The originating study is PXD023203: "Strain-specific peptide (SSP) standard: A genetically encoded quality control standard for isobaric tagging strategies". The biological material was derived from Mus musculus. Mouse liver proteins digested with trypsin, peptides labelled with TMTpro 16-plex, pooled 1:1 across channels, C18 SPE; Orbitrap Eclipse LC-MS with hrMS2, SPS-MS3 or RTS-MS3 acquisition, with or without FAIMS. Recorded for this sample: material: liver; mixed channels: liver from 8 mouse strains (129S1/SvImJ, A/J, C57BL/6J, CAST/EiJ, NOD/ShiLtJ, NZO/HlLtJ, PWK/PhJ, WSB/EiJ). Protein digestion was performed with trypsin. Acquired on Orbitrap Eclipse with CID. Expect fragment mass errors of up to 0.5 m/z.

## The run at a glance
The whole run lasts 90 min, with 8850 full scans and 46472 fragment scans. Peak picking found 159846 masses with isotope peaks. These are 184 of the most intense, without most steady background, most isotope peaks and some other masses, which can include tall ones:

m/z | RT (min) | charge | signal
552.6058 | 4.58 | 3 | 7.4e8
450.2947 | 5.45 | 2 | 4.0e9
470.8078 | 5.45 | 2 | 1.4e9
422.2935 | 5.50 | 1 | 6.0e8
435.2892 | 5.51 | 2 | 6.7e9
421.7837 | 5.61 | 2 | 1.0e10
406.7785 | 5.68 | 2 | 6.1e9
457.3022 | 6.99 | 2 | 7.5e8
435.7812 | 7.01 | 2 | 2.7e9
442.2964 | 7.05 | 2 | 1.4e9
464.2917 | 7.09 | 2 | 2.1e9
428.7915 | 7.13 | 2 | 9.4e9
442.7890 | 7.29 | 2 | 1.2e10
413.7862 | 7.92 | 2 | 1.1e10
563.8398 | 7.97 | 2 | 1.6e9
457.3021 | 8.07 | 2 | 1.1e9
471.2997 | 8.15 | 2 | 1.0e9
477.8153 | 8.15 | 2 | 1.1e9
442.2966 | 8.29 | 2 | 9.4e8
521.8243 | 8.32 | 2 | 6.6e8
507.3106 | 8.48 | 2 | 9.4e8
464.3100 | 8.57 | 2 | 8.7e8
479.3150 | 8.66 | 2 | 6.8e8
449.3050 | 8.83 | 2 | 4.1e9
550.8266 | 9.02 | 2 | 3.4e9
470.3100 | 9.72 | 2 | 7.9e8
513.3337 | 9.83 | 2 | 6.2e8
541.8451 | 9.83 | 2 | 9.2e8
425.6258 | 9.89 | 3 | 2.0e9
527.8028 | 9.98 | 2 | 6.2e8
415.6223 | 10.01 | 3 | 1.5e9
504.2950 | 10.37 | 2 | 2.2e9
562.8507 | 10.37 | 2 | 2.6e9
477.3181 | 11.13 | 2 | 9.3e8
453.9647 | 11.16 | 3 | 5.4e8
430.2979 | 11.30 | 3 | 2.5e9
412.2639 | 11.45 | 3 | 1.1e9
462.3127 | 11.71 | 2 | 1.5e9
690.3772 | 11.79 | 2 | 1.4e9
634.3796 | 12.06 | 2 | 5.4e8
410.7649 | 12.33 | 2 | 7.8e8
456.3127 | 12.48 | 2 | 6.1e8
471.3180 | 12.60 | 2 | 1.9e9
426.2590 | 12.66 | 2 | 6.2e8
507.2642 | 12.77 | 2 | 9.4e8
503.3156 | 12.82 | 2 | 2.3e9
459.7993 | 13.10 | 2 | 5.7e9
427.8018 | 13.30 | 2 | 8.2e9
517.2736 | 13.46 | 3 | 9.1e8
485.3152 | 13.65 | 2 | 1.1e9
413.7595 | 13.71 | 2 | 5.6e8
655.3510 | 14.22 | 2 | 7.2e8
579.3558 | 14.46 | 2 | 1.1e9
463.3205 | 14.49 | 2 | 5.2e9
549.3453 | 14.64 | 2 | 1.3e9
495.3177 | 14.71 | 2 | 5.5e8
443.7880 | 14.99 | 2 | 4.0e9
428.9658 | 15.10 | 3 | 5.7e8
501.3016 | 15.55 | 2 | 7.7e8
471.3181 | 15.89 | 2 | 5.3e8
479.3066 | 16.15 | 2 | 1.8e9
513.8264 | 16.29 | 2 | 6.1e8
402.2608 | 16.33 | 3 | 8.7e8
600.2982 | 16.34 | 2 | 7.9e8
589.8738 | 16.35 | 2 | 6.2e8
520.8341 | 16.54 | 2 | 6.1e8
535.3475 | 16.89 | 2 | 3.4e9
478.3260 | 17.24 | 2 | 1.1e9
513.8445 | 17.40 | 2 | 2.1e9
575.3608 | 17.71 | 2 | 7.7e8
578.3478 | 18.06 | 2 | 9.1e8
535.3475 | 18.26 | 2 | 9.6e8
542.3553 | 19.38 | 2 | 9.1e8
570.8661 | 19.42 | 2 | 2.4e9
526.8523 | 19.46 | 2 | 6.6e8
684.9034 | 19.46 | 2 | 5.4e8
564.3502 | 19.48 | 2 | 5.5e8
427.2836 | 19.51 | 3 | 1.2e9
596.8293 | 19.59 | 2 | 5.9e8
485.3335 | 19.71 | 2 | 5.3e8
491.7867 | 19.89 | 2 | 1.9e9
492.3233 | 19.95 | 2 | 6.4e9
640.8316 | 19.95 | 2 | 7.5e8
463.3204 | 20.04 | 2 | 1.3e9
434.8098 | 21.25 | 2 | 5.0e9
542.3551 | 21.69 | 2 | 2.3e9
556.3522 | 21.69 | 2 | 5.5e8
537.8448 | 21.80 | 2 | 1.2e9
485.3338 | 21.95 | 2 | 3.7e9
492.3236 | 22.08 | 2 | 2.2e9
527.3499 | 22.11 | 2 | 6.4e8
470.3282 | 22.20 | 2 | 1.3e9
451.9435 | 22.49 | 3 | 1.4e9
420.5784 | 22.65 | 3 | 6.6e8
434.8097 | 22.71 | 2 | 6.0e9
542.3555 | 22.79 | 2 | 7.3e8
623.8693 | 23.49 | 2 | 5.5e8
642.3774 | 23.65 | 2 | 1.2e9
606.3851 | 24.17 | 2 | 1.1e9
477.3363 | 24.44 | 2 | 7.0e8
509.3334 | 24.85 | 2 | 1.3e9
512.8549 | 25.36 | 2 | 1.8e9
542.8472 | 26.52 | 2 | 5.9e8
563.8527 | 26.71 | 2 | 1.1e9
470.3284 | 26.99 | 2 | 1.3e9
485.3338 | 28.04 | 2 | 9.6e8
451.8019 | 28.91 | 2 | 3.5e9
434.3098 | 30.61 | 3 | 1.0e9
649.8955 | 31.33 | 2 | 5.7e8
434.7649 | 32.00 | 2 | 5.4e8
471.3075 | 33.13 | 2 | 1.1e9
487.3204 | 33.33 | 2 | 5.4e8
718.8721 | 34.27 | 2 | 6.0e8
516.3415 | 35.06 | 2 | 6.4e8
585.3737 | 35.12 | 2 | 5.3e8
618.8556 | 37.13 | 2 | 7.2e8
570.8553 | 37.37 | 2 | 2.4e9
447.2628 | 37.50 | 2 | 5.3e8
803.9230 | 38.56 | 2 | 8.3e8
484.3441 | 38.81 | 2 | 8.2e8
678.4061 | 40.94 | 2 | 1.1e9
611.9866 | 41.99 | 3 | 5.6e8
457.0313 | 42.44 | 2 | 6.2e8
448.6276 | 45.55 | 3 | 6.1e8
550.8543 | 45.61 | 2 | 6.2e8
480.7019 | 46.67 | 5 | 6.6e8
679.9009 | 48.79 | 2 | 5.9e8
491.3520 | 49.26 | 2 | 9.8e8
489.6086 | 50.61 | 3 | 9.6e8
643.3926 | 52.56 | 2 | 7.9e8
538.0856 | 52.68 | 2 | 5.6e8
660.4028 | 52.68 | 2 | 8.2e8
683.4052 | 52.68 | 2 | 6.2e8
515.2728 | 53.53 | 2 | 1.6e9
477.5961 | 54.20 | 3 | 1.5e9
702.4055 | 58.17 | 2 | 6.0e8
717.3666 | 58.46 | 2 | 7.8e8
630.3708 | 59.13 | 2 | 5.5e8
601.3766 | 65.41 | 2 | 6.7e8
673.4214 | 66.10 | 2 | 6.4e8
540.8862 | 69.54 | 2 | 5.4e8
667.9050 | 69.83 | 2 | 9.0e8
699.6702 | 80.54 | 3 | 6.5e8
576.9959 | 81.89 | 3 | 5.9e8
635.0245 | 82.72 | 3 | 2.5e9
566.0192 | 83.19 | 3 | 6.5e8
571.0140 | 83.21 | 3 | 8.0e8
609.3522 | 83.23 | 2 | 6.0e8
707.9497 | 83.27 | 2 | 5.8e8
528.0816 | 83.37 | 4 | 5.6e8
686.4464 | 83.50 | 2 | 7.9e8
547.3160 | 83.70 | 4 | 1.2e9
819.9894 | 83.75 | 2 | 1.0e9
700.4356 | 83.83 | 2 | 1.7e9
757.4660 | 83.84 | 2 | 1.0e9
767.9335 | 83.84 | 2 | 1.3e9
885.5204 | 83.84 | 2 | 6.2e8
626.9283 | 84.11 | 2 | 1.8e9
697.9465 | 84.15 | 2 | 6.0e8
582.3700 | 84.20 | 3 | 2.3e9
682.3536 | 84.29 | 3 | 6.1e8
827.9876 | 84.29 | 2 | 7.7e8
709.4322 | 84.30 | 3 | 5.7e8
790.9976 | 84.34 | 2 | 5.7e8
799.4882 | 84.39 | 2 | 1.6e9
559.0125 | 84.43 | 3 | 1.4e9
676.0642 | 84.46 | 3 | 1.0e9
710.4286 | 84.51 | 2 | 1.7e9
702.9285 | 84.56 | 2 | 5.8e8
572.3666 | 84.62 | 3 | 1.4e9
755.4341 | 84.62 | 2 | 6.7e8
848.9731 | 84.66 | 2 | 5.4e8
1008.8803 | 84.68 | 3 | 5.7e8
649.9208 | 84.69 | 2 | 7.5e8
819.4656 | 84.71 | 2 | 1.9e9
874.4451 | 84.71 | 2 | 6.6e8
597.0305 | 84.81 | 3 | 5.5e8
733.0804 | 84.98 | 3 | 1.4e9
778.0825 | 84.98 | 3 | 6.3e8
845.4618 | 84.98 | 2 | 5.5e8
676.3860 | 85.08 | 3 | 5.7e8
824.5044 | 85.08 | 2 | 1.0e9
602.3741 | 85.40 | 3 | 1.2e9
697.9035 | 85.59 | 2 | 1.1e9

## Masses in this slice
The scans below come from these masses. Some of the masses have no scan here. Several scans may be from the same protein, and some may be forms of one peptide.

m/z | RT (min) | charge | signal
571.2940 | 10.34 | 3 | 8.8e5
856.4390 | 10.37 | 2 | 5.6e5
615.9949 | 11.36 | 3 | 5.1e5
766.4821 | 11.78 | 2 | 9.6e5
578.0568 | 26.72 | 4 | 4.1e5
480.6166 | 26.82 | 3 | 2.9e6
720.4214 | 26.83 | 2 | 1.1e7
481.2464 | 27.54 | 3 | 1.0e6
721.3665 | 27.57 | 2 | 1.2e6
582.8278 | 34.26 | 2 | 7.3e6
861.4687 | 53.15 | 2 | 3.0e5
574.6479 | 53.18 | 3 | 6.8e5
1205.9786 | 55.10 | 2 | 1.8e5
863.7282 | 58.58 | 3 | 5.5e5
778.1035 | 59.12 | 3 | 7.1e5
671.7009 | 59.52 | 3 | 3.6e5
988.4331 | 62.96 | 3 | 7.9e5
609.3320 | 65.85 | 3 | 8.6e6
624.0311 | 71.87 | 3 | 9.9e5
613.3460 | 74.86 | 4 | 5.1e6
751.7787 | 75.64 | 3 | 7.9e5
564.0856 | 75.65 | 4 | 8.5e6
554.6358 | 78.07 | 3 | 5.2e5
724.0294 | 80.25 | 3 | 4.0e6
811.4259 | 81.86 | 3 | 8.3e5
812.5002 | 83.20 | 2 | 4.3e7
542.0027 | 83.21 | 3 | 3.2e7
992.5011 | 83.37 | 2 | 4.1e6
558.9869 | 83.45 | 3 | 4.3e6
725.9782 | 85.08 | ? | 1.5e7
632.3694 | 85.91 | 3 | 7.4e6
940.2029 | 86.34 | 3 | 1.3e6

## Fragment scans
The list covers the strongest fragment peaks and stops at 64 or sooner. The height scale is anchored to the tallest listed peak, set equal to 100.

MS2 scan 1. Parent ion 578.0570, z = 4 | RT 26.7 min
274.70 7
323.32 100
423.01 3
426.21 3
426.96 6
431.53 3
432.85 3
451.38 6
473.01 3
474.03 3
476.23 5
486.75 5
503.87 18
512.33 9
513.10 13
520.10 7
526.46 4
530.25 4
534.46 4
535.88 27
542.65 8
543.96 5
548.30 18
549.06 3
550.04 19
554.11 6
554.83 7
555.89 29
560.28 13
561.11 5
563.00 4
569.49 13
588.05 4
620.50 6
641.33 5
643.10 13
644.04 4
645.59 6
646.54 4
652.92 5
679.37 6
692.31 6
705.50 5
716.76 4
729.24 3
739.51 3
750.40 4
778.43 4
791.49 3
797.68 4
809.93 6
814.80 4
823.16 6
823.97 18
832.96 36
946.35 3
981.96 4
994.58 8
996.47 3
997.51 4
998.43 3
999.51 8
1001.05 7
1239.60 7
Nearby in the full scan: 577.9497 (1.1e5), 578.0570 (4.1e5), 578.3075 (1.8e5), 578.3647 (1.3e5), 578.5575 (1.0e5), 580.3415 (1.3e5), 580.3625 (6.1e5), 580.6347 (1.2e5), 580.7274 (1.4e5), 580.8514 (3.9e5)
Possible identities:
1. [+304.2071]-ATSGAC[+57.0215]TASQPQEAPPK[+304.2071]	99%
Source protein: Putative lipid scramblase CLPTM1 (Clptm1, Q8VBZ3)
Ion assignments: y1 (451.38) | y2 (548.30) | y3^2+ (323.32) | y7^2+ (535.88) | y9^2+ (643.10) | b5 (692.31) | b8^2+ (513.10) | b10 (1239.60) | b14^2+ (832.96) | b8-H2O^2+ (503.87) | b14-H2O^2+ (823.97)

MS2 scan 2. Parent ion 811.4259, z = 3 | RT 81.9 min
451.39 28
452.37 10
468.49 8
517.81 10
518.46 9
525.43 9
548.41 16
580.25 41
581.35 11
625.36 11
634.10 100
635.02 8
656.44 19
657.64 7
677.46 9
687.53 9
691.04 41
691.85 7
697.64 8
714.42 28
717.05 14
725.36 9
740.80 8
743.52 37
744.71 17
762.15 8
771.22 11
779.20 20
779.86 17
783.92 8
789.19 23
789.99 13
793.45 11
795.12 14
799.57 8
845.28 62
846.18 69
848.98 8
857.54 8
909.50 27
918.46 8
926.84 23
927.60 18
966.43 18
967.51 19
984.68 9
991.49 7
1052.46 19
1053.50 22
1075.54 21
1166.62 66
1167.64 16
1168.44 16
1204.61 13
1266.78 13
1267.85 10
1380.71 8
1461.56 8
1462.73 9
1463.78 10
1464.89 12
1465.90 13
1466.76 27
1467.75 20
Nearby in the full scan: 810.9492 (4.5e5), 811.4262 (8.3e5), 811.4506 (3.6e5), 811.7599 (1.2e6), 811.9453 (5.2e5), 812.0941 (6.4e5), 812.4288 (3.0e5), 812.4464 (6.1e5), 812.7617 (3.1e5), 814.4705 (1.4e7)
Possible identities:
1. [+304.2071]-MVDESSVNPGQQLYEK[+304.2071]	99%
Source protein: Hexokinase-4 (Gck, P52792)
Ion assignments: y1 (451.39) | y2 (580.25) | y3 (743.52) | y5 (984.68) | y8 (1266.78) | y8^2+ (634.10) | y9 (1380.71) | y9^2+ (691.04) | y10^2+ (740.80) | y11^2+ (783.92) | b7 (1052.46) | b8 (1166.62) | b12^2+ (789.19) | b13^2+ (845.28) | b15^2+ (991.49) | y5-NH3 (967.51) | y1 13C (452.37) | y2 13C (581.35) | y3 13C (744.71) | b8 13C (1167.64) | y8 13C (1267.85)

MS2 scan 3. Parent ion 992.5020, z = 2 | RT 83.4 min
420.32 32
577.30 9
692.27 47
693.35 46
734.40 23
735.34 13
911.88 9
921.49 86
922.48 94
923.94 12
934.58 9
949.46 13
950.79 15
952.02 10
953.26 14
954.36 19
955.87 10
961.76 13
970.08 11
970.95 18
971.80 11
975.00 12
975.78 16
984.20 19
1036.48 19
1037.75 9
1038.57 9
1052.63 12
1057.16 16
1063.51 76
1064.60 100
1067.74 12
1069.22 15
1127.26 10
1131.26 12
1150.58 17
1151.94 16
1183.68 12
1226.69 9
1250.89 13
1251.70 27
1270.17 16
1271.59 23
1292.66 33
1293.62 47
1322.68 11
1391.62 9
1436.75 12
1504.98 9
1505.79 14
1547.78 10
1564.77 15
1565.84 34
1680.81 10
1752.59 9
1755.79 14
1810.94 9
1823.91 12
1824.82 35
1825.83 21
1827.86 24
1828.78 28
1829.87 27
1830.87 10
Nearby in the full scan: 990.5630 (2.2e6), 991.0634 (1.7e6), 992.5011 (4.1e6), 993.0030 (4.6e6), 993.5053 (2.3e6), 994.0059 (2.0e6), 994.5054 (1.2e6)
Possible identities:
1. [+304.2071]-DENATLDGGDVLFTGR	99%
Source protein: N(G),N(G)-dimethylarginine dimethylaminohydrolase 1 (Ddah1, Q9CWS0)
Ion assignments: y6 (692.27) | y9 (921.49) | y10 (1036.48) | y15 (1564.77) | b1 (420.32) | b4 (734.40) | b7 (1063.51) | b10 (1292.66) | b11 (1391.62) | y15-NH3 (1547.78) | b4 13C (735.34)

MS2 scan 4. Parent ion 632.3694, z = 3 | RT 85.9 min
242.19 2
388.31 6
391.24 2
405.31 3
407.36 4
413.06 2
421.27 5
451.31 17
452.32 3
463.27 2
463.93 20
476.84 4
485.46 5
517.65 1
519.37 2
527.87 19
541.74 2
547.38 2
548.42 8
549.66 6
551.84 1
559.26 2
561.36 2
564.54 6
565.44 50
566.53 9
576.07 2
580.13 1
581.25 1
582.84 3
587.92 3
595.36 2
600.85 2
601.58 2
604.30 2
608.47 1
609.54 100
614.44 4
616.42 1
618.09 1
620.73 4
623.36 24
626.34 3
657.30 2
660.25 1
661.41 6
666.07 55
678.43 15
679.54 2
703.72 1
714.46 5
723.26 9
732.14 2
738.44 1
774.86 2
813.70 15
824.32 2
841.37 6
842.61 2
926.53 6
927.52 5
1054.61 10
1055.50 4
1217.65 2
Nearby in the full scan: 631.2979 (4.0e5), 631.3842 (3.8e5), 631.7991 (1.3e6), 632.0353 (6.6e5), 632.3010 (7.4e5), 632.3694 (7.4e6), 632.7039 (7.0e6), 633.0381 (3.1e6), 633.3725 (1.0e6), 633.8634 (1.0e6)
Possible identities:
1. [+304.2071]-FDFVLQYLNK[+304.2071]	99%
Source protein: Glutaminase liver isoform, mitochondrial (Gls2, Q571F8)
Ion assignments: y1 (451.31) | y2 (565.44) | y3 (678.43) | y4 (841.37) | y4^2+ (421.27) | y5^2+ (485.46) | b1 (452.32) | b3 (714.46) | b5 (926.53) | b5^2+ (463.93) | b6 (1054.61) | b6^2+ (527.87) | b7 (1217.65) | b7^2+ (609.54) | b8^2+ (666.07) | b9^2+ (723.26) | y2-H2O (547.38) | y2-NH3 (548.42) | y3-NH3 (661.41) | y2 13C (566.53) | y3 13C (679.54) | b6 13C (1055.50)

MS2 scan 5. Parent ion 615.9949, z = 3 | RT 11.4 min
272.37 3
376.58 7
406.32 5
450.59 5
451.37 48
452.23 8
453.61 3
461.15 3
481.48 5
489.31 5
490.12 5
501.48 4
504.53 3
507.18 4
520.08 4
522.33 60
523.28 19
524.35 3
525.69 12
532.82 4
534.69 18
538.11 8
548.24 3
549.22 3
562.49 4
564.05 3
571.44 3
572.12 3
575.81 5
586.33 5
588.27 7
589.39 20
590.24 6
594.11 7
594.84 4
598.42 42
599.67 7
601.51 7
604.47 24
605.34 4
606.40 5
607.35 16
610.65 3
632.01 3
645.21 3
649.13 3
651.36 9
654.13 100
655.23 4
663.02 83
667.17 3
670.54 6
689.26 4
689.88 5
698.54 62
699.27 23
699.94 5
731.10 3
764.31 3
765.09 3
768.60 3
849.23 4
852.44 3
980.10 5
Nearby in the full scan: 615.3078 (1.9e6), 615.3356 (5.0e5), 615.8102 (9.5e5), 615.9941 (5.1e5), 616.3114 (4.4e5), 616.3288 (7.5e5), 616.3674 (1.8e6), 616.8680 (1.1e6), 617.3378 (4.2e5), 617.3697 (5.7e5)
Possible identities:
1. [+304.2071]-TTEQSQDTEAK[+304.2071]	99%
Source protein: Ras and Rab interactor 3 (Rin3, P59729)
Ion assignments: y1 (451.37) | y2 (522.33) | y3 (651.36) | b1 (406.32) | b2 (507.18) | b4 (764.31) | b8^2+ (598.42) | b9^2+ (663.02) | b10^2+ (698.54) | b8-H2O^2+ (589.39) | b9-H2O^2+ (654.13) | y1 13C (452.23) | y2 13C (523.28)

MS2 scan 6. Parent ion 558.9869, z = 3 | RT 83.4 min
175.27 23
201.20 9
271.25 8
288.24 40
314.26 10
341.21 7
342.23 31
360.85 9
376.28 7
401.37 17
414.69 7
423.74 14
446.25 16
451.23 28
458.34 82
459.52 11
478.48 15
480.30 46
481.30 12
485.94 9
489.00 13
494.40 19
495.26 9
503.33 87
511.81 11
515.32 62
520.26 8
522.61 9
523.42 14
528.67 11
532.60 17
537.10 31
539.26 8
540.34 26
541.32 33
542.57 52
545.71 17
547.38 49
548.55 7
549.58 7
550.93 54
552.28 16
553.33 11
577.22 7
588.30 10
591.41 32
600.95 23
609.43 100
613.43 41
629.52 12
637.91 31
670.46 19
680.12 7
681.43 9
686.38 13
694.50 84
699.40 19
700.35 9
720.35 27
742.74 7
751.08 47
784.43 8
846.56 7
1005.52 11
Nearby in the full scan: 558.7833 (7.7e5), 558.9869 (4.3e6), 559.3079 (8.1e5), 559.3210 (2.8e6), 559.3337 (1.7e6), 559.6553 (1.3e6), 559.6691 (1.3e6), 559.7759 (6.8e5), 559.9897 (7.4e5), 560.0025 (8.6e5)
Possible identities:
1. [+304.2071]-ASGAEGNNIVGLLR	99%
Source protein: Hexokinase-4 (Gck, P52792)
Ion assignments: y1 (175.27) | y2 (288.24) | y3 (401.37) | y3^2+ (201.20) | y4 (458.34) | y6 (670.46) | y7 (784.43) | y9^2+ (478.48) | b1 (376.28) | b3 (520.26) | b4 (591.41) | b5 (720.35) | b7^2+ (446.25) | b8 (1005.52) | b8^2+ (503.33) | b10^2+ (609.43) | b11^2+ (637.91) | b12^2+ (694.50) | b13^2+ (751.08) | y2-NH3 (271.25) | y5-NH3 (540.34) | b8-H2O^2+ (494.40) | b9-H2O^2+ (550.93) | y4 13C (459.52)

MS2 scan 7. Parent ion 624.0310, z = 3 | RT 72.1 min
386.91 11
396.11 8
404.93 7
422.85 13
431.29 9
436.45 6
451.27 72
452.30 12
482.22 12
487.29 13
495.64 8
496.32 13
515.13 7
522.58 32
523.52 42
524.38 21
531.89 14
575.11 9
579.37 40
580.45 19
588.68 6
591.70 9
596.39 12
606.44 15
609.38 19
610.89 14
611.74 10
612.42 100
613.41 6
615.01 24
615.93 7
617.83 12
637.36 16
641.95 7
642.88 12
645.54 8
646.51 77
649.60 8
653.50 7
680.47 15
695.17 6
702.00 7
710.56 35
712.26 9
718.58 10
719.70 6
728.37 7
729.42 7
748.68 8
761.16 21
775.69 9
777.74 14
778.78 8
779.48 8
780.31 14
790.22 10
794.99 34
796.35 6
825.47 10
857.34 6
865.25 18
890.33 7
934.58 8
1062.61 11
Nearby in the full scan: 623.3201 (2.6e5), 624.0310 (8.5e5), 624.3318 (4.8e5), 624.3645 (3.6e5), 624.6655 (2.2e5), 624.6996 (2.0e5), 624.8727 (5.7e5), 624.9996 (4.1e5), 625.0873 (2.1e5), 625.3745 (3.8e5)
Possible identities:
1. [+304.2071]-ELETLTAQTQK[+304.2071]	99%
Source protein: C-type lectin domain family 4 member F (Clec4f, P70194)
Ion assignments: y1 (451.27) | y2 (579.37) | y3 (680.47) | y4^2+ (404.93) | b5 (890.33) | b6^2+ (496.32) | b7 (1062.61) | b7^2+ (531.89) | b9^2+ (646.51) | b10^2+ (710.56) | y1 13C (452.30) | y2 13C (580.45)

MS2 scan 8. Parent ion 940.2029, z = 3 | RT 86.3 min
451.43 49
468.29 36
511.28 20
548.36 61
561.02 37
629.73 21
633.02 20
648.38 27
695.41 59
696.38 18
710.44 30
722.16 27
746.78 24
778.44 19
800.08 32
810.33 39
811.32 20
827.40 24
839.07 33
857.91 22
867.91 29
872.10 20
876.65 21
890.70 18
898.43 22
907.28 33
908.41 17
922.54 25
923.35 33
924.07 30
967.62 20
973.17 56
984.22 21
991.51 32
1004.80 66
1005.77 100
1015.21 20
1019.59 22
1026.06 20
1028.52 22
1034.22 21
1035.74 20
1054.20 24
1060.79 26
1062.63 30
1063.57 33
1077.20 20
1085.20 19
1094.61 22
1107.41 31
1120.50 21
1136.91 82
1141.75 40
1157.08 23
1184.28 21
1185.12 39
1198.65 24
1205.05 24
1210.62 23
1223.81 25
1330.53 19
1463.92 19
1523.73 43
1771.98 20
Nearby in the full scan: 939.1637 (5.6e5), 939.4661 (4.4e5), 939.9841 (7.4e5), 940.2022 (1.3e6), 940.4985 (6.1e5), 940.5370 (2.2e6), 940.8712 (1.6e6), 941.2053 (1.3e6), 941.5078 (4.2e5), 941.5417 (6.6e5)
Possible identities:
1. [+304.2071]-YPPVFLVSSLDPLLYDFPK[+304.2071]	99%
Source protein: Immunity-related GTPase family M protein 1 (Irgm1, Q60766)
Ion assignments: y1 (451.43) | y2 (548.36) | y3 (695.41) | y4 (810.33) | b1 (468.29) | b7 (1120.50) | b14^2+ (923.35) | b15^2+ (1004.80) | b16^2+ (1062.63) | b18^2+ (1185.12) | b13-H2O^2+ (857.91) | y3 13C (696.38) | y4 13C (811.32)

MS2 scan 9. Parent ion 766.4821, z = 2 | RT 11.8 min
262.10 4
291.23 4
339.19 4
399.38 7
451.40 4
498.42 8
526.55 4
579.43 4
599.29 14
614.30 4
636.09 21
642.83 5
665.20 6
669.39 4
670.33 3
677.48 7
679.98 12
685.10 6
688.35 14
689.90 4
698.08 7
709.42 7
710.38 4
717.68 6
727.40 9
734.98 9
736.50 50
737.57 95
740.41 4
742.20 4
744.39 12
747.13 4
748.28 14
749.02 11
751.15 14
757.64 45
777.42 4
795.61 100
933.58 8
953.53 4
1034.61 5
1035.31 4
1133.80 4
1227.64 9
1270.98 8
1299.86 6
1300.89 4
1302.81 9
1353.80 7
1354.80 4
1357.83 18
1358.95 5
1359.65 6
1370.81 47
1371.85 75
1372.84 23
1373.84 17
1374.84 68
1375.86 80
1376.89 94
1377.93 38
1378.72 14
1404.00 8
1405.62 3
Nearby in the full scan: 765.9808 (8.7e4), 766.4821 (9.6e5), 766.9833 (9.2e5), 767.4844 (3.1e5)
Possible identities:
1. [+304.2071]-K[+304.2071]PVTVHSR	99%
Source protein: Large ribosomal subunit protein eL19 (Rpl19, P84099)
Ion assignments: y2 (262.10) | y3 (399.38) | y4 (498.42) | y5 (599.29) | y7 (795.61) | b1 (737.57) | b3 (933.58) | b4 (1034.61) | b5 (1133.80) | b6 (1270.98) | b6^2+ (636.09) | b7 (1357.83) | y7-H2O (777.42) | a1 (709.42) | parent-H2O^2+ (757.64) | b7 13C (1358.95)

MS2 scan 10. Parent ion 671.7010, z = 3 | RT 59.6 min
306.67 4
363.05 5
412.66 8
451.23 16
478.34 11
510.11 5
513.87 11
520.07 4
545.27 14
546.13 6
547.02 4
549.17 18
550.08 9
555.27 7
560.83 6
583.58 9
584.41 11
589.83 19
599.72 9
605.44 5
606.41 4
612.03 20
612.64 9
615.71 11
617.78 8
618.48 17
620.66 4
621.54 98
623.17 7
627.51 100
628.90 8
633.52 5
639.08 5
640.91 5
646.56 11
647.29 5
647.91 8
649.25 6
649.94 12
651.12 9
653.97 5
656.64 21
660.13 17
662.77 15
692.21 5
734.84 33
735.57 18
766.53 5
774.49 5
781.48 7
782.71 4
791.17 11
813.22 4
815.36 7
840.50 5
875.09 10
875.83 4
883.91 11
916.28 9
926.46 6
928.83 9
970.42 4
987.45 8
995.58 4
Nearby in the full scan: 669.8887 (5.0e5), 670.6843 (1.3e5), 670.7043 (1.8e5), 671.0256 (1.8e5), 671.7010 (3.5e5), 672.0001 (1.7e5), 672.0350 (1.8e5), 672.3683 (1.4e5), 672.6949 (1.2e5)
Possible identities:
1. [+304.2071]-AHVIVMAATNRPNSID	99%
Source protein: Transitional endoplasmic reticulum ATPase (Vcp, Q01853)
Ion assignments: y5 (545.27) | y7 (815.36) | y8 (916.28) | y9 (987.45) | b6^2+ (478.34) | b7^2+ (513.87) | b8^2+ (549.17) | b9^2+ (599.72) | b10^2+ (656.64) | b11^2+ (734.84) | b13^2+ (840.50) | b14^2+ (883.91) | b14^3+ (589.83) | b15^3+ (627.51) | b10-H2O^2+ (647.91) | b14-H2O^2+ (875.09) | y5 13C (546.13)

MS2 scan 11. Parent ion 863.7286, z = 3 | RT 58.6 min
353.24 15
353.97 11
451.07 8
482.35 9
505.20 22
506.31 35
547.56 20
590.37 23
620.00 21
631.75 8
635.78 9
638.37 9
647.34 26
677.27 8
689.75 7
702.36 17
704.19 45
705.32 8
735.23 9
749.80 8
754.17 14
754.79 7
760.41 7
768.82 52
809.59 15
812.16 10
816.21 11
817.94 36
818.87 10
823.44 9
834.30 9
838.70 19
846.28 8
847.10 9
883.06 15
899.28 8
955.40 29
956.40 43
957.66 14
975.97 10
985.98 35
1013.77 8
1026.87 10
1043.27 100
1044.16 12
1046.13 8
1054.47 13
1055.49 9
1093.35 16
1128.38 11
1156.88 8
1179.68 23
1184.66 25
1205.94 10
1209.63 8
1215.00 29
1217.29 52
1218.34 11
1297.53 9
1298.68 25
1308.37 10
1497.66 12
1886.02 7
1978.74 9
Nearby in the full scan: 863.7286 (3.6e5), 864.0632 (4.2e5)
Possible identities:
1. [+304.2071]-REDEEESLNEVGYDDIGGCR	99%
Source protein: Transitional endoplasmic reticulum ATPase (Vcp, Q01853)
Ion assignments: y5 (505.20) | y7 (735.23) | y9 (955.40) | y10 (1054.47) | y12 (1297.53) | y14 (1497.66) | y14^2+ (749.80) | b2 (590.37) | b3^2+ (353.24) | b4 (834.30) | b5^2+ (482.35) | b7 (1179.68) | b9^2+ (704.19) | b10^2+ (768.82) | b11^2+ (817.94) | b12^2+ (846.28) | b15^2+ (1043.27) | b17^2+ (1128.38) | b18^2+ (1156.88) | a3 (677.27) | y10 13C (1055.49)

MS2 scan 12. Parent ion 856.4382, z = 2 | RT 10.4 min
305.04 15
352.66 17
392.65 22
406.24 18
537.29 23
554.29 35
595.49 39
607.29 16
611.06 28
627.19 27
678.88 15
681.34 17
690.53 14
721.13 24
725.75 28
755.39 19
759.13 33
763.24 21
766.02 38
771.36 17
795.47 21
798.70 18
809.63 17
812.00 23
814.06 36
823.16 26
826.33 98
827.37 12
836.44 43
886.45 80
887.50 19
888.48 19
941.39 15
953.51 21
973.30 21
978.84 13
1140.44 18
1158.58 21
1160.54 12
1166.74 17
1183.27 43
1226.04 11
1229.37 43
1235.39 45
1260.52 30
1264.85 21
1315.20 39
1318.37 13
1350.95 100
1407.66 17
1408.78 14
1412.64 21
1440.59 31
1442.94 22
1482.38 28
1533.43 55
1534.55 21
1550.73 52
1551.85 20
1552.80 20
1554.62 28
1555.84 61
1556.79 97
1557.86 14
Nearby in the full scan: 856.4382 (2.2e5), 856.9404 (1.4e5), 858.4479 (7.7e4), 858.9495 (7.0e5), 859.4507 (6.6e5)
Possible identities:
1. [+304.2071]-GPSPQDQSGPGGAPR	99%
Source protein: Putative lipid scramblase CLPTM1 (Clptm1, Q8VBZ3)
Ion assignments: y6 (554.29) | y7 (611.06) | y9 (826.33) | y10 (941.39) | y12 (1166.74) | y13^2+ (627.19) | b5 (771.36) | b6 (886.45) | b9 (1158.58) | b13 (1440.59) | y6-NH3 (537.29) | y8-NH3 (681.34) | b9-H2O (1140.44) | y9 13C (827.37) | b6 13C (887.50)

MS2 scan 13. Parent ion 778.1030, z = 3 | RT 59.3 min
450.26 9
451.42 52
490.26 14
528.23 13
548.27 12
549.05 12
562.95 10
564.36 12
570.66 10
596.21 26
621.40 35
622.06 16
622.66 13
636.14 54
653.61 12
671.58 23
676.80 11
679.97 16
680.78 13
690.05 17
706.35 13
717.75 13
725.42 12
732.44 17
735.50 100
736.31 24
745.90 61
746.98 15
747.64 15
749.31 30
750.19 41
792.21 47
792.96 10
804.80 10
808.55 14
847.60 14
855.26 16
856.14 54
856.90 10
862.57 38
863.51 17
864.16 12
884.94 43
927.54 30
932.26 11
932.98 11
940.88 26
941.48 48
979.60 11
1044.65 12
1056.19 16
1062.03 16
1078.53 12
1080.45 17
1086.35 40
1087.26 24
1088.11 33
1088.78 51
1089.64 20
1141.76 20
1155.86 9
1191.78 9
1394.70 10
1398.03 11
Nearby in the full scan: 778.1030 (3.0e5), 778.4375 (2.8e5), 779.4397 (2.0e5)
Possible identities:
1. [+304.2071]-ANGHLEQTDAQIQGLK[+304.2071] picked at isotope +1	50%
2. [+304.2071]-AN[+0.9840]GHLEQTDAQIQGLK[+304.2071]	45%
Source protein: C-type lectin domain family 4 member F (Clec4f, P70194)
Ion assignments for the first candidate: y1 (451.42) | y2 (564.36) | y3 (621.40) | y4 (749.31) | y5 (862.57) | b2 (490.26) | b9^2+ (636.14) | b10^2+ (671.58) | b11^2+ (735.50) | b12^2+ (792.21) | b13^2+ (856.14) | b14^2+ (884.94) | b15^2+ (941.48) | y4-NH3 (732.44) | y7-NH3 (1044.65) | y5 13C (863.51)

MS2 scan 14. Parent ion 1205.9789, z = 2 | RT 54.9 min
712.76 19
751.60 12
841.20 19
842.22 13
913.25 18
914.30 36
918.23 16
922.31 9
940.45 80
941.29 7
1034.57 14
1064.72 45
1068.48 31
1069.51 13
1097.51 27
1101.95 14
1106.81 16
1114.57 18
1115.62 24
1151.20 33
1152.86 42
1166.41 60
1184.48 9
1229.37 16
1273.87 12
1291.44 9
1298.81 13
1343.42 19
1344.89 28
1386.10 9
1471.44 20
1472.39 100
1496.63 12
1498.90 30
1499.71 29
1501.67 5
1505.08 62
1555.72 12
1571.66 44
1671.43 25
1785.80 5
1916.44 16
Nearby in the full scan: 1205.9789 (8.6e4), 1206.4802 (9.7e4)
Possible identities:
1. [+304.2071]-DYEEVGADS[+27.9949]AEGDDEGEEY	40%
Source protein: Tubulin alpha-1C chain (Tuba1c, P68373), if the peptide is right
Ion assignments: y8 (913.25) | y12 (1343.42) | y14 (1471.44) | b5 (940.45) | b7 (1068.48) | b12 (1555.72) | b14 (1785.80) | b5-H2O (922.31) | b5 13C (941.29) | b7 13C (1069.51)

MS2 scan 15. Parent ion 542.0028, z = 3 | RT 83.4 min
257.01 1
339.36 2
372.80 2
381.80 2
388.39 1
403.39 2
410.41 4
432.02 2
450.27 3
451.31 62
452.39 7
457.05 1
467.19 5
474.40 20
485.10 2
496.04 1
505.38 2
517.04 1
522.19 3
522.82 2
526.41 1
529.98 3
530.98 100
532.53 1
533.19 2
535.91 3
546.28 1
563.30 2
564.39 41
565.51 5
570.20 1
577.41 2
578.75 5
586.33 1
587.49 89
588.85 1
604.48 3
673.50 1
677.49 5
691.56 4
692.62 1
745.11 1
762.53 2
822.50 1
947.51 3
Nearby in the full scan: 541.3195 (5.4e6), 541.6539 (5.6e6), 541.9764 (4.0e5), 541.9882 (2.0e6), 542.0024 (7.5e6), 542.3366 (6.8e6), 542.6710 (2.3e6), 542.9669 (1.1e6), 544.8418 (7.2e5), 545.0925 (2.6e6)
Possible identities:
1. [+304.2071]-GELSAGQLLK[+304.2071]	99%
Source protein: Acetyl-coenzyme A thioesterase (Acot12, Q9DBK0)
Ion assignments: y1 (451.31) | y2 (564.39) | y3 (677.49) | y5^2+ (432.02) | b3 (604.48) | b5^2+ (381.80) | b6^2+ (410.41) | b7 (947.51) | b7^2+ (474.40) | b8^2+ (530.98) | b9^2+ (587.49) | b5-H2O^2+ (372.80) | y1 13C (452.39) | y2 13C (565.51)

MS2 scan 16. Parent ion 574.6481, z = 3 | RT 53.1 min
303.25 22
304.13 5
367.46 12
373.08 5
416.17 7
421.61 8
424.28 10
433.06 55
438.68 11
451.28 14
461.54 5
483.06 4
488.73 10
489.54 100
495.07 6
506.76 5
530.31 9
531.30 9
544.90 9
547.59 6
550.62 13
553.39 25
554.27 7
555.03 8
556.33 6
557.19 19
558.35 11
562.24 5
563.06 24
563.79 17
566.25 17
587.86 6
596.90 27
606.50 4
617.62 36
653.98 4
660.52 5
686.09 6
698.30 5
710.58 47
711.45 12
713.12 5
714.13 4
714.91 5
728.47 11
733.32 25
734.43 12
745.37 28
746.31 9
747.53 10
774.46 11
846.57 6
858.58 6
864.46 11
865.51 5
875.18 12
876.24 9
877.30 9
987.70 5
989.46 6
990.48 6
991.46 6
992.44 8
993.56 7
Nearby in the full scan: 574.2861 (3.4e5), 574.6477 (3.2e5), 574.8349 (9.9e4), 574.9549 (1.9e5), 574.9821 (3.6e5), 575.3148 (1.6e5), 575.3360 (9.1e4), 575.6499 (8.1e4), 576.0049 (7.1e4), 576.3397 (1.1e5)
Possible identities:
1. [+304.2071]-SNVQMLQSNLQR	99%
Source protein: C-type lectin domain family 4 member F (Clec4f, P70194)
Ion assignments: y2 (303.25) | y3 (416.17) | y4 (530.31) | y5 (617.62) | y6 (745.37) | y7 (858.58) | y8 (989.46) | b4 (733.32) | b5 (864.46) | b5^2+ (433.06) | b6^2+ (489.54) | b7^2+ (553.39) | b8^2+ (596.90) | b9^2+ (653.98) | b10^2+ (710.58) | b11^2+ (774.46) | b4 13C (734.43) | y6 13C (746.31) | b5 13C (865.51)

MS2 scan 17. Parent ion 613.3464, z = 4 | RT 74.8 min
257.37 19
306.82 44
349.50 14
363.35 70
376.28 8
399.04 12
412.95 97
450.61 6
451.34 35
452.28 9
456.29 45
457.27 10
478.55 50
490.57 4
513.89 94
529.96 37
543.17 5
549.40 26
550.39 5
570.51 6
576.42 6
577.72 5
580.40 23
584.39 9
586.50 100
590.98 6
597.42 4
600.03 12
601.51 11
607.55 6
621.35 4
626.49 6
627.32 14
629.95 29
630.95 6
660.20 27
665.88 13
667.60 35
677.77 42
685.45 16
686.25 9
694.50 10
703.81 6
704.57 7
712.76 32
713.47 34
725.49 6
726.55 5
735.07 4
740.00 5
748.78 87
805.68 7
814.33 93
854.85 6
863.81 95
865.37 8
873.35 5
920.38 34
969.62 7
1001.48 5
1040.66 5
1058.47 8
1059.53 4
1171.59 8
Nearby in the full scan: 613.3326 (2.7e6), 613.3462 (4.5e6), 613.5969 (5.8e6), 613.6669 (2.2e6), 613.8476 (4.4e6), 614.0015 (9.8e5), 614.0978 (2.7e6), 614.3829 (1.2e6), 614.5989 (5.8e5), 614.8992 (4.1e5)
Relative to scan 10, the neutral mass is about 437.28 Da heavier. Recurring here: that scan's b6^2+, b7^2+, b8^2+, b9^2+ and b11^2+.
Possible identities:
1. [+304.2071]-AHVIVMAATNRPNSIDPALR	99%
Source protein: Transitional endoplasmic reticulum ATPase (Vcp, Q01853)
Ion assignments: y4 (456.29) | y12^2+ (677.77) | y13^2+ (712.76) | y14^2+ (748.78) | y15^2+ (814.33) | y15^3+ (543.17) | y16^2+ (863.81) | y17^2+ (920.38) | y18^2+ (969.62) | b1 (376.28) | b2^2+ (257.37) | b3^2+ (306.82) | b4 (725.49) | b4^2+ (363.35) | b5^2+ (412.95) | b6^2+ (478.55) | b7^2+ (513.89) | b8^2+ (549.40) | b9^2+ (600.03) | b11^2+ (735.07) | b16^3+ (665.88) | a3 (584.39) | y11^2+ or b15^3+ (627.32) | y4 13C (457.27)

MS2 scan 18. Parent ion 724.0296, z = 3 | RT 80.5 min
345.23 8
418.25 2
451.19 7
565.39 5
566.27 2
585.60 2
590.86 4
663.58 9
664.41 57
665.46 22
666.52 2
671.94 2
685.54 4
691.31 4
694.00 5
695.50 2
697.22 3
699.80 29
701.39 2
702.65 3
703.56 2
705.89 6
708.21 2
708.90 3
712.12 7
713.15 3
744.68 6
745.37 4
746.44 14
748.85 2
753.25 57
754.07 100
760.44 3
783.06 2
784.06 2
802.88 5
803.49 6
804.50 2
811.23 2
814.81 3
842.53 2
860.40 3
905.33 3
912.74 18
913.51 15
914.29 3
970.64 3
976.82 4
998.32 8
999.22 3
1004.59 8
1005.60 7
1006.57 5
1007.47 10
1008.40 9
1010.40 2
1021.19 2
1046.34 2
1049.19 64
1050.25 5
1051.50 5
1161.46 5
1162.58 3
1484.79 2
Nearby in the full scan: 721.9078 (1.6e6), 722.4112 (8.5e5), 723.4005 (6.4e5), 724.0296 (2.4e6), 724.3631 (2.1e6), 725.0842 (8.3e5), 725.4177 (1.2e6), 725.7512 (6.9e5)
Possible identities: none found

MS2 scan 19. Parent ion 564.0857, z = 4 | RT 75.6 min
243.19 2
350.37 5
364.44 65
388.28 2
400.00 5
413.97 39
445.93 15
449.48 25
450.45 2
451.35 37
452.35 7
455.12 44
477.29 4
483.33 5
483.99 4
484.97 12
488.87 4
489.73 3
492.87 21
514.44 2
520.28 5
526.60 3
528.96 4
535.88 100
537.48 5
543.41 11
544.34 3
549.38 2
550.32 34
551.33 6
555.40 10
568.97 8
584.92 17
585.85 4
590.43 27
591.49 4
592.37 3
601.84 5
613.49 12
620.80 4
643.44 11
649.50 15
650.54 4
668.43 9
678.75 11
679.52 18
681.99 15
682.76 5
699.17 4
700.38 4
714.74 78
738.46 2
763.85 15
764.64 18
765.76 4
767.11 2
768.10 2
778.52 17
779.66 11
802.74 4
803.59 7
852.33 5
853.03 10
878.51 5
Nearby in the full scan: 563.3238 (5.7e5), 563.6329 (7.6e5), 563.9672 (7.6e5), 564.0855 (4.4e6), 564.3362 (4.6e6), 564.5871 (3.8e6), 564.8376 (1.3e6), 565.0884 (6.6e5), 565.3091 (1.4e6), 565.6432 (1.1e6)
Possible identities:
1. [+304.2071]-TALHVAAAEGHIEVVK[+304.2071]	99%
Source protein: Glutaminase liver isoform, mitochondrial (Gls2, Q571F8)
Ion assignments: y1 (451.35) | y2 (550.32) | y3 (649.50) | y4 (778.52) | y7^2+ (543.41) | y9^2+ (643.44) | y10^2+ (678.75) | y11^2+ (714.74) | y12^2+ (763.85) | y13^3+ (555.40) | b2 (477.29) | b3 (590.43) | b4^2+ (364.44) | b5^2+ (413.97) | b6^2+ (449.48) | b7^2+ (484.97) | b9^2+ (584.92) | b10^2+ (613.49) | b11^2+ (681.99) | b11^3+ (455.12) | b12^2+ (738.46) | b12^3+ (492.87) | b13^3+ (535.88) | y1 13C (452.35) | y2 13C (551.33) | b3 13C (591.49) | y3 13C (650.54) | y4 13C (779.66)

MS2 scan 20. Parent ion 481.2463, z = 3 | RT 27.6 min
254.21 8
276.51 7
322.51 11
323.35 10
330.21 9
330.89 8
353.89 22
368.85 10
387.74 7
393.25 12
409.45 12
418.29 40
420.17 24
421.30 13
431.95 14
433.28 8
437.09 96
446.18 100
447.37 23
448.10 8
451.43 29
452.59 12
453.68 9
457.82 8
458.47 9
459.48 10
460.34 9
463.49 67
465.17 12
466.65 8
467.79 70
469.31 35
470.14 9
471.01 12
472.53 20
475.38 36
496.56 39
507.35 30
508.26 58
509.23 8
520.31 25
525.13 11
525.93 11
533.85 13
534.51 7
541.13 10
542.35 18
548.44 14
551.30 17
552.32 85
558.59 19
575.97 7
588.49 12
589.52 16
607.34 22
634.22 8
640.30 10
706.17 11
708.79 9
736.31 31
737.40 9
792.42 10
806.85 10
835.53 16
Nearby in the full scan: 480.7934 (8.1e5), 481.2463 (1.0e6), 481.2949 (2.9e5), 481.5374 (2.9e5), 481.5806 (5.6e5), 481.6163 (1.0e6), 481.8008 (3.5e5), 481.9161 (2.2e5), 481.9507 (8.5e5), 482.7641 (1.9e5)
Possible identities:
1. [+304.2071]-SQGEEVDFAR	99%
Source protein: N(G),N(G)-dimethylarginine dimethylaminohydrolase 1 (Ddah1, Q9CWS0)
Ion assignments: y3 (393.25) | y4 (508.26) | y5 (607.34) | y6 (736.31) | y6^2+ (368.85) | y7^2+ (433.28) | y9^2+ (525.93) | b2 (520.31) | b5^2+ (418.29) | b6^2+ (467.79) | parent-H2O^3+ (475.38) | y4 13C (509.23) | y6 13C (737.40)

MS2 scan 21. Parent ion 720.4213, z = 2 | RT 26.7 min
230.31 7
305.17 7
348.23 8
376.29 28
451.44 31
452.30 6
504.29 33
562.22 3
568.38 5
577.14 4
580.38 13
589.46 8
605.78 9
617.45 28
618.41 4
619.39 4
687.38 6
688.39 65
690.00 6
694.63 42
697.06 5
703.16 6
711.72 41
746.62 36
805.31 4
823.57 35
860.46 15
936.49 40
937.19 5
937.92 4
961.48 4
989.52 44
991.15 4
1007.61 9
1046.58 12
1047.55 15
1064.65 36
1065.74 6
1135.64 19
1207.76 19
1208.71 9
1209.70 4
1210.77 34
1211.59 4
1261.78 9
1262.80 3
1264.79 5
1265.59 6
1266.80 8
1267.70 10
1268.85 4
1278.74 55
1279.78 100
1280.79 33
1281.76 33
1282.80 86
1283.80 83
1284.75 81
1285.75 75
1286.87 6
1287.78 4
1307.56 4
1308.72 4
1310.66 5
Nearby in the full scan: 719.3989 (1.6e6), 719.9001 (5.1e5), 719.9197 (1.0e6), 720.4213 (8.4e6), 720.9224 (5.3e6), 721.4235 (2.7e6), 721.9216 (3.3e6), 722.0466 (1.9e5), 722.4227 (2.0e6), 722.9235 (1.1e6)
Possible identities:
1. [+304.2071]-AQLENEK[+304.2071]	90%
Source protein: Radixin (Rdx, P26043) (or a close relative)
Ion assignments: y1 (451.44) | y2 (580.38) | y3 (694.63) | y4 (823.57) | y5 (936.49) | y6 (1064.65) | b1 (376.29) | b2 (504.29) | b3 (617.45) | b4 (746.62) | b5 (860.46) | b6 (989.52) | y6-H2O (1046.58) | y6-NH3 (1047.55) | a1 (348.23) | a3 (589.46) | a6 (961.48) | parent-H2O^2+ (711.72) | y1 13C (452.30) | b3 13C (618.41) | y6 13C (1065.74)

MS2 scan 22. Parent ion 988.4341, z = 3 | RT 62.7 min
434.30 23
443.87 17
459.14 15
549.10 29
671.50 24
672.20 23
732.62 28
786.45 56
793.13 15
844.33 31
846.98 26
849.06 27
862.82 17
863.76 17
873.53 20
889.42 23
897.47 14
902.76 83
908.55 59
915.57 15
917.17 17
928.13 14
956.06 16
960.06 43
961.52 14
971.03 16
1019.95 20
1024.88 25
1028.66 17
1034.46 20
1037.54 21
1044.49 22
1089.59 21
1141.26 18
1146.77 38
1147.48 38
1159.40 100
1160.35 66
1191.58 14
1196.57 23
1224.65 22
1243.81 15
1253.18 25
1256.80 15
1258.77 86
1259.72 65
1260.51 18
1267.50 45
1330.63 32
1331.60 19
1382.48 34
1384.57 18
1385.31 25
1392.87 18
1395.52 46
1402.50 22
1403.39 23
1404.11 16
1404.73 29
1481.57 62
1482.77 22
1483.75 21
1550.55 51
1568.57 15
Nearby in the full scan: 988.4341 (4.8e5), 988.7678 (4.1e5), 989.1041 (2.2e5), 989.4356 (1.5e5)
Possible identities:
1. [+304.2071]-EDEDDEDDDVSHVDEEDVLGVQR	99%
Source protein: Peroxisomal membrane protein PEX14 (Pex14, Q9R0A0)
Ion assignments: y4 (459.14) | y6 (671.50) | y7 (786.45) | y8 (915.57) | y9 (1044.49) | y10 (1159.40) | y11 (1258.77) | y15^2+ (849.06) | y18^2+ (1028.66) | b1 (434.30) | b2 (549.10) | b5 (908.55) | b6 (1037.54) | b8 (1267.50) | b9 (1382.48) | b10 (1481.57) | b11 (1568.57) | b13^2+ (902.76) | b15^2+ (1024.88) | b16^2+ (1089.59) | b17^2+ (1146.77) | b18^2+ (1196.57) | b19^2+ (1253.18) | y22^3+ or b12-H2O^2+ (844.33) | y8-H2O or y16-H2O^2+ (897.47) | y12 or b22^2+ (1395.52) | y10 13C (1160.35) | y11 13C (1259.72)

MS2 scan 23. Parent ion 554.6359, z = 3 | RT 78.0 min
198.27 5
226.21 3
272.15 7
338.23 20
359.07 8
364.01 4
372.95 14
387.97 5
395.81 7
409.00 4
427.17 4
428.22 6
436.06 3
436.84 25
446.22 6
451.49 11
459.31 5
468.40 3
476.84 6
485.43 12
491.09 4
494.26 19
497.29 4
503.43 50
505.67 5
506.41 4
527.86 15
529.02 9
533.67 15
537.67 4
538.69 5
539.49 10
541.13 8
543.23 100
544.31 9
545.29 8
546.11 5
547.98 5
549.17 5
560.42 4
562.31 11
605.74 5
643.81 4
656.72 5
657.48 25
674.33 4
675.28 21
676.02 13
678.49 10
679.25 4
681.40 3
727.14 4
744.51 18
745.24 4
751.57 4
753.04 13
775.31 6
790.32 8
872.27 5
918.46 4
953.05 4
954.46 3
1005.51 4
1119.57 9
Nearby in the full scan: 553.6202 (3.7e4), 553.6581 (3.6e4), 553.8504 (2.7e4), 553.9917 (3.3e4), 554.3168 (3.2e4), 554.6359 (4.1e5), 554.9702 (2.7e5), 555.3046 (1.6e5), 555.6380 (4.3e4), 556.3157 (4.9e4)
Possible identities:
1. [+304.2071]-WALS[+27.9949]QSNPSALR	90%
Source protein: Transitional endoplasmic reticulum ATPase (Vcp, Q01853)
Ion assignments: y3 (359.07) | y4 (446.22) | y5 (543.23) | y7^2+ (372.95) | y8 (872.27) | y8^2+ (436.84) | b2 (562.31) | b3 (675.28) | b3^2+ (338.23) | b4 (790.32) | b5 (918.46) | b6 (1005.51) | b6^2+ (503.43) | b7 (1119.57) | b7^2+ (560.42) | y9-H2O^2+ (485.43) | y9^2+ or b6-H2O^2+ (494.26) | y6 or b3-H2O (657.48) | b11^2+ or y7 (744.51)

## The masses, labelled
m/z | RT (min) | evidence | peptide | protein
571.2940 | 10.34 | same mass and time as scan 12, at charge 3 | [+304.2071]-GPSPQDQSGPGGAPR | Clptm1
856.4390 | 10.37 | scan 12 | [+304.2071]-GPSPQDQSGPGGAPR | Clptm1
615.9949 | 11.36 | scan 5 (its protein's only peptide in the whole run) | [+304.2071]-TTEQSQDTEAK[+304.2071] | Rin3 (rests on one peptide)
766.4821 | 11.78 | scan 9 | [+304.2071]-K[+304.2071]PVTVHSR | Rpl19
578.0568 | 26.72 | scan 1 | [+304.2071]-ATSGAC[+57.0215]TASQPQEAPPK[+304.2071] | Clptm1
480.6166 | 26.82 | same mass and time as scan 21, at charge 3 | [+304.2071]-AQLENEK[+304.2071] | Rdx (or a close relative)
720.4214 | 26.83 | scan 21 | [+304.2071]-AQLENEK[+304.2071] | Rdx (or a close relative)
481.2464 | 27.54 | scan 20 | [+304.2071]-SQGEEVDFAR | Ddah1
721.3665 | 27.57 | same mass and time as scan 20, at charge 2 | [+304.2071]-SQGEEVDFAR | Ddah1
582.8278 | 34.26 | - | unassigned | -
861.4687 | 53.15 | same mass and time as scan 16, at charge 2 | [+304.2071]-SNVQMLQSNLQR | Clec4f
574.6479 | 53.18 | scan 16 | [+304.2071]-SNVQMLQSNLQR | Clec4f
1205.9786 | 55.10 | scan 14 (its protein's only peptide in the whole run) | [+304.2071]-DYEEVGADS[+27.9949]AEGDDEGEEY (only a guess) | Tuba1c, if the peptide is right (rests on one peptide)
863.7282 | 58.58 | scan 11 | [+304.2071]-REDEEESLNEVGYDDIGGCR | Vcp
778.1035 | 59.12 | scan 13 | [+304.2071]-ANGHLEQTDAQIQGLK[+304.2071] picked at isotope +1 (uncertain) | Clec4f
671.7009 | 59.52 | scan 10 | [+304.2071]-AHVIVMAATNRPNSID | Vcp
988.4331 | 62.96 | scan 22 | [+304.2071]-EDEDDEDDDVSHVDEEDVLGVQR | Pex14
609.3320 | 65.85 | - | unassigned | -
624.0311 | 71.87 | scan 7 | [+304.2071]-ELETLTAQTQK[+304.2071] | Clec4f
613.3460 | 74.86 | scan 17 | [+304.2071]-AHVIVMAATNRPNSIDPALR | Vcp
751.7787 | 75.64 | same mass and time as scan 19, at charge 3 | [+304.2071]-TALHVAAAEGHIEVVK[+304.2071] | Gls2
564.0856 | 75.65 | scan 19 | [+304.2071]-TALHVAAAEGHIEVVK[+304.2071] | Gls2
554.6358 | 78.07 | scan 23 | [+304.2071]-WALS[+27.9949]QSNPSALR | Vcp
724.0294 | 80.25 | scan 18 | unassigned | -
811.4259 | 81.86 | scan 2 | [+304.2071]-MVDESSVNPGQQLYEK[+304.2071] | Gck
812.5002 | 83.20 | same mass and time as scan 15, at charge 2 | [+304.2071]-GELSAGQLLK[+304.2071] | Acot12
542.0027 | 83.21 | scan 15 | [+304.2071]-GELSAGQLLK[+304.2071] | Acot12
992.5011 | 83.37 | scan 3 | [+304.2071]-DENATLDGGDVLFTGR | Ddah1
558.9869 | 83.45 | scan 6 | [+304.2071]-ASGAEGNNIVGLLR | Gck
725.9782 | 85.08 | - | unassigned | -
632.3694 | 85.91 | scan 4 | [+304.2071]-FDFVLQYLNK[+304.2071] | Gls2
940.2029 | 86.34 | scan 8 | [+304.2071]-YPPVFLVSSLDPLLYDFPK[+304.2071] | Irgm1

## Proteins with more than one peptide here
- Scans 1 and 12: 2 peptides of Putative lipid scramblase CLPTM1 (Clptm1, Q8VBZ3). These scans cover residues 76-90 and 640-656 of its 664 residues.
- Scans 2 and 6: 2 peptides of Hexokinase-4 (Gck, P52792). These scans cover residues 173-186 and 276-291 of its 465 residues.
- Scans 3 and 20: 2 peptides of N(G),N(G)-dimethylarginine dimethylaminohydrolase 1 (Ddah1, Q9CWS0). These scans cover residues 33-42 and 121-136 of its 285 residues.
- Scans 4 and 19: 2 peptides of Glutaminase liver isoform, mitochondrial (Gls2, Q571F8). These scans cover residues 288-297 and 521-536 of its 602 residues.
- Scans 7, 13 and 16: 3 peptides of C-type lectin domain family 4 member F (Clec4f, P70194). These scans cover residues 280-306 and 348-359 of its 548 residues.
- Scans 10, 11, 17 and 23: 4 peptides of Transitional endoplasmic reticulum ATPase (Vcp, Q01853). These scans cover residues 191-210, 339-358 and 454-465 of its 806 residues.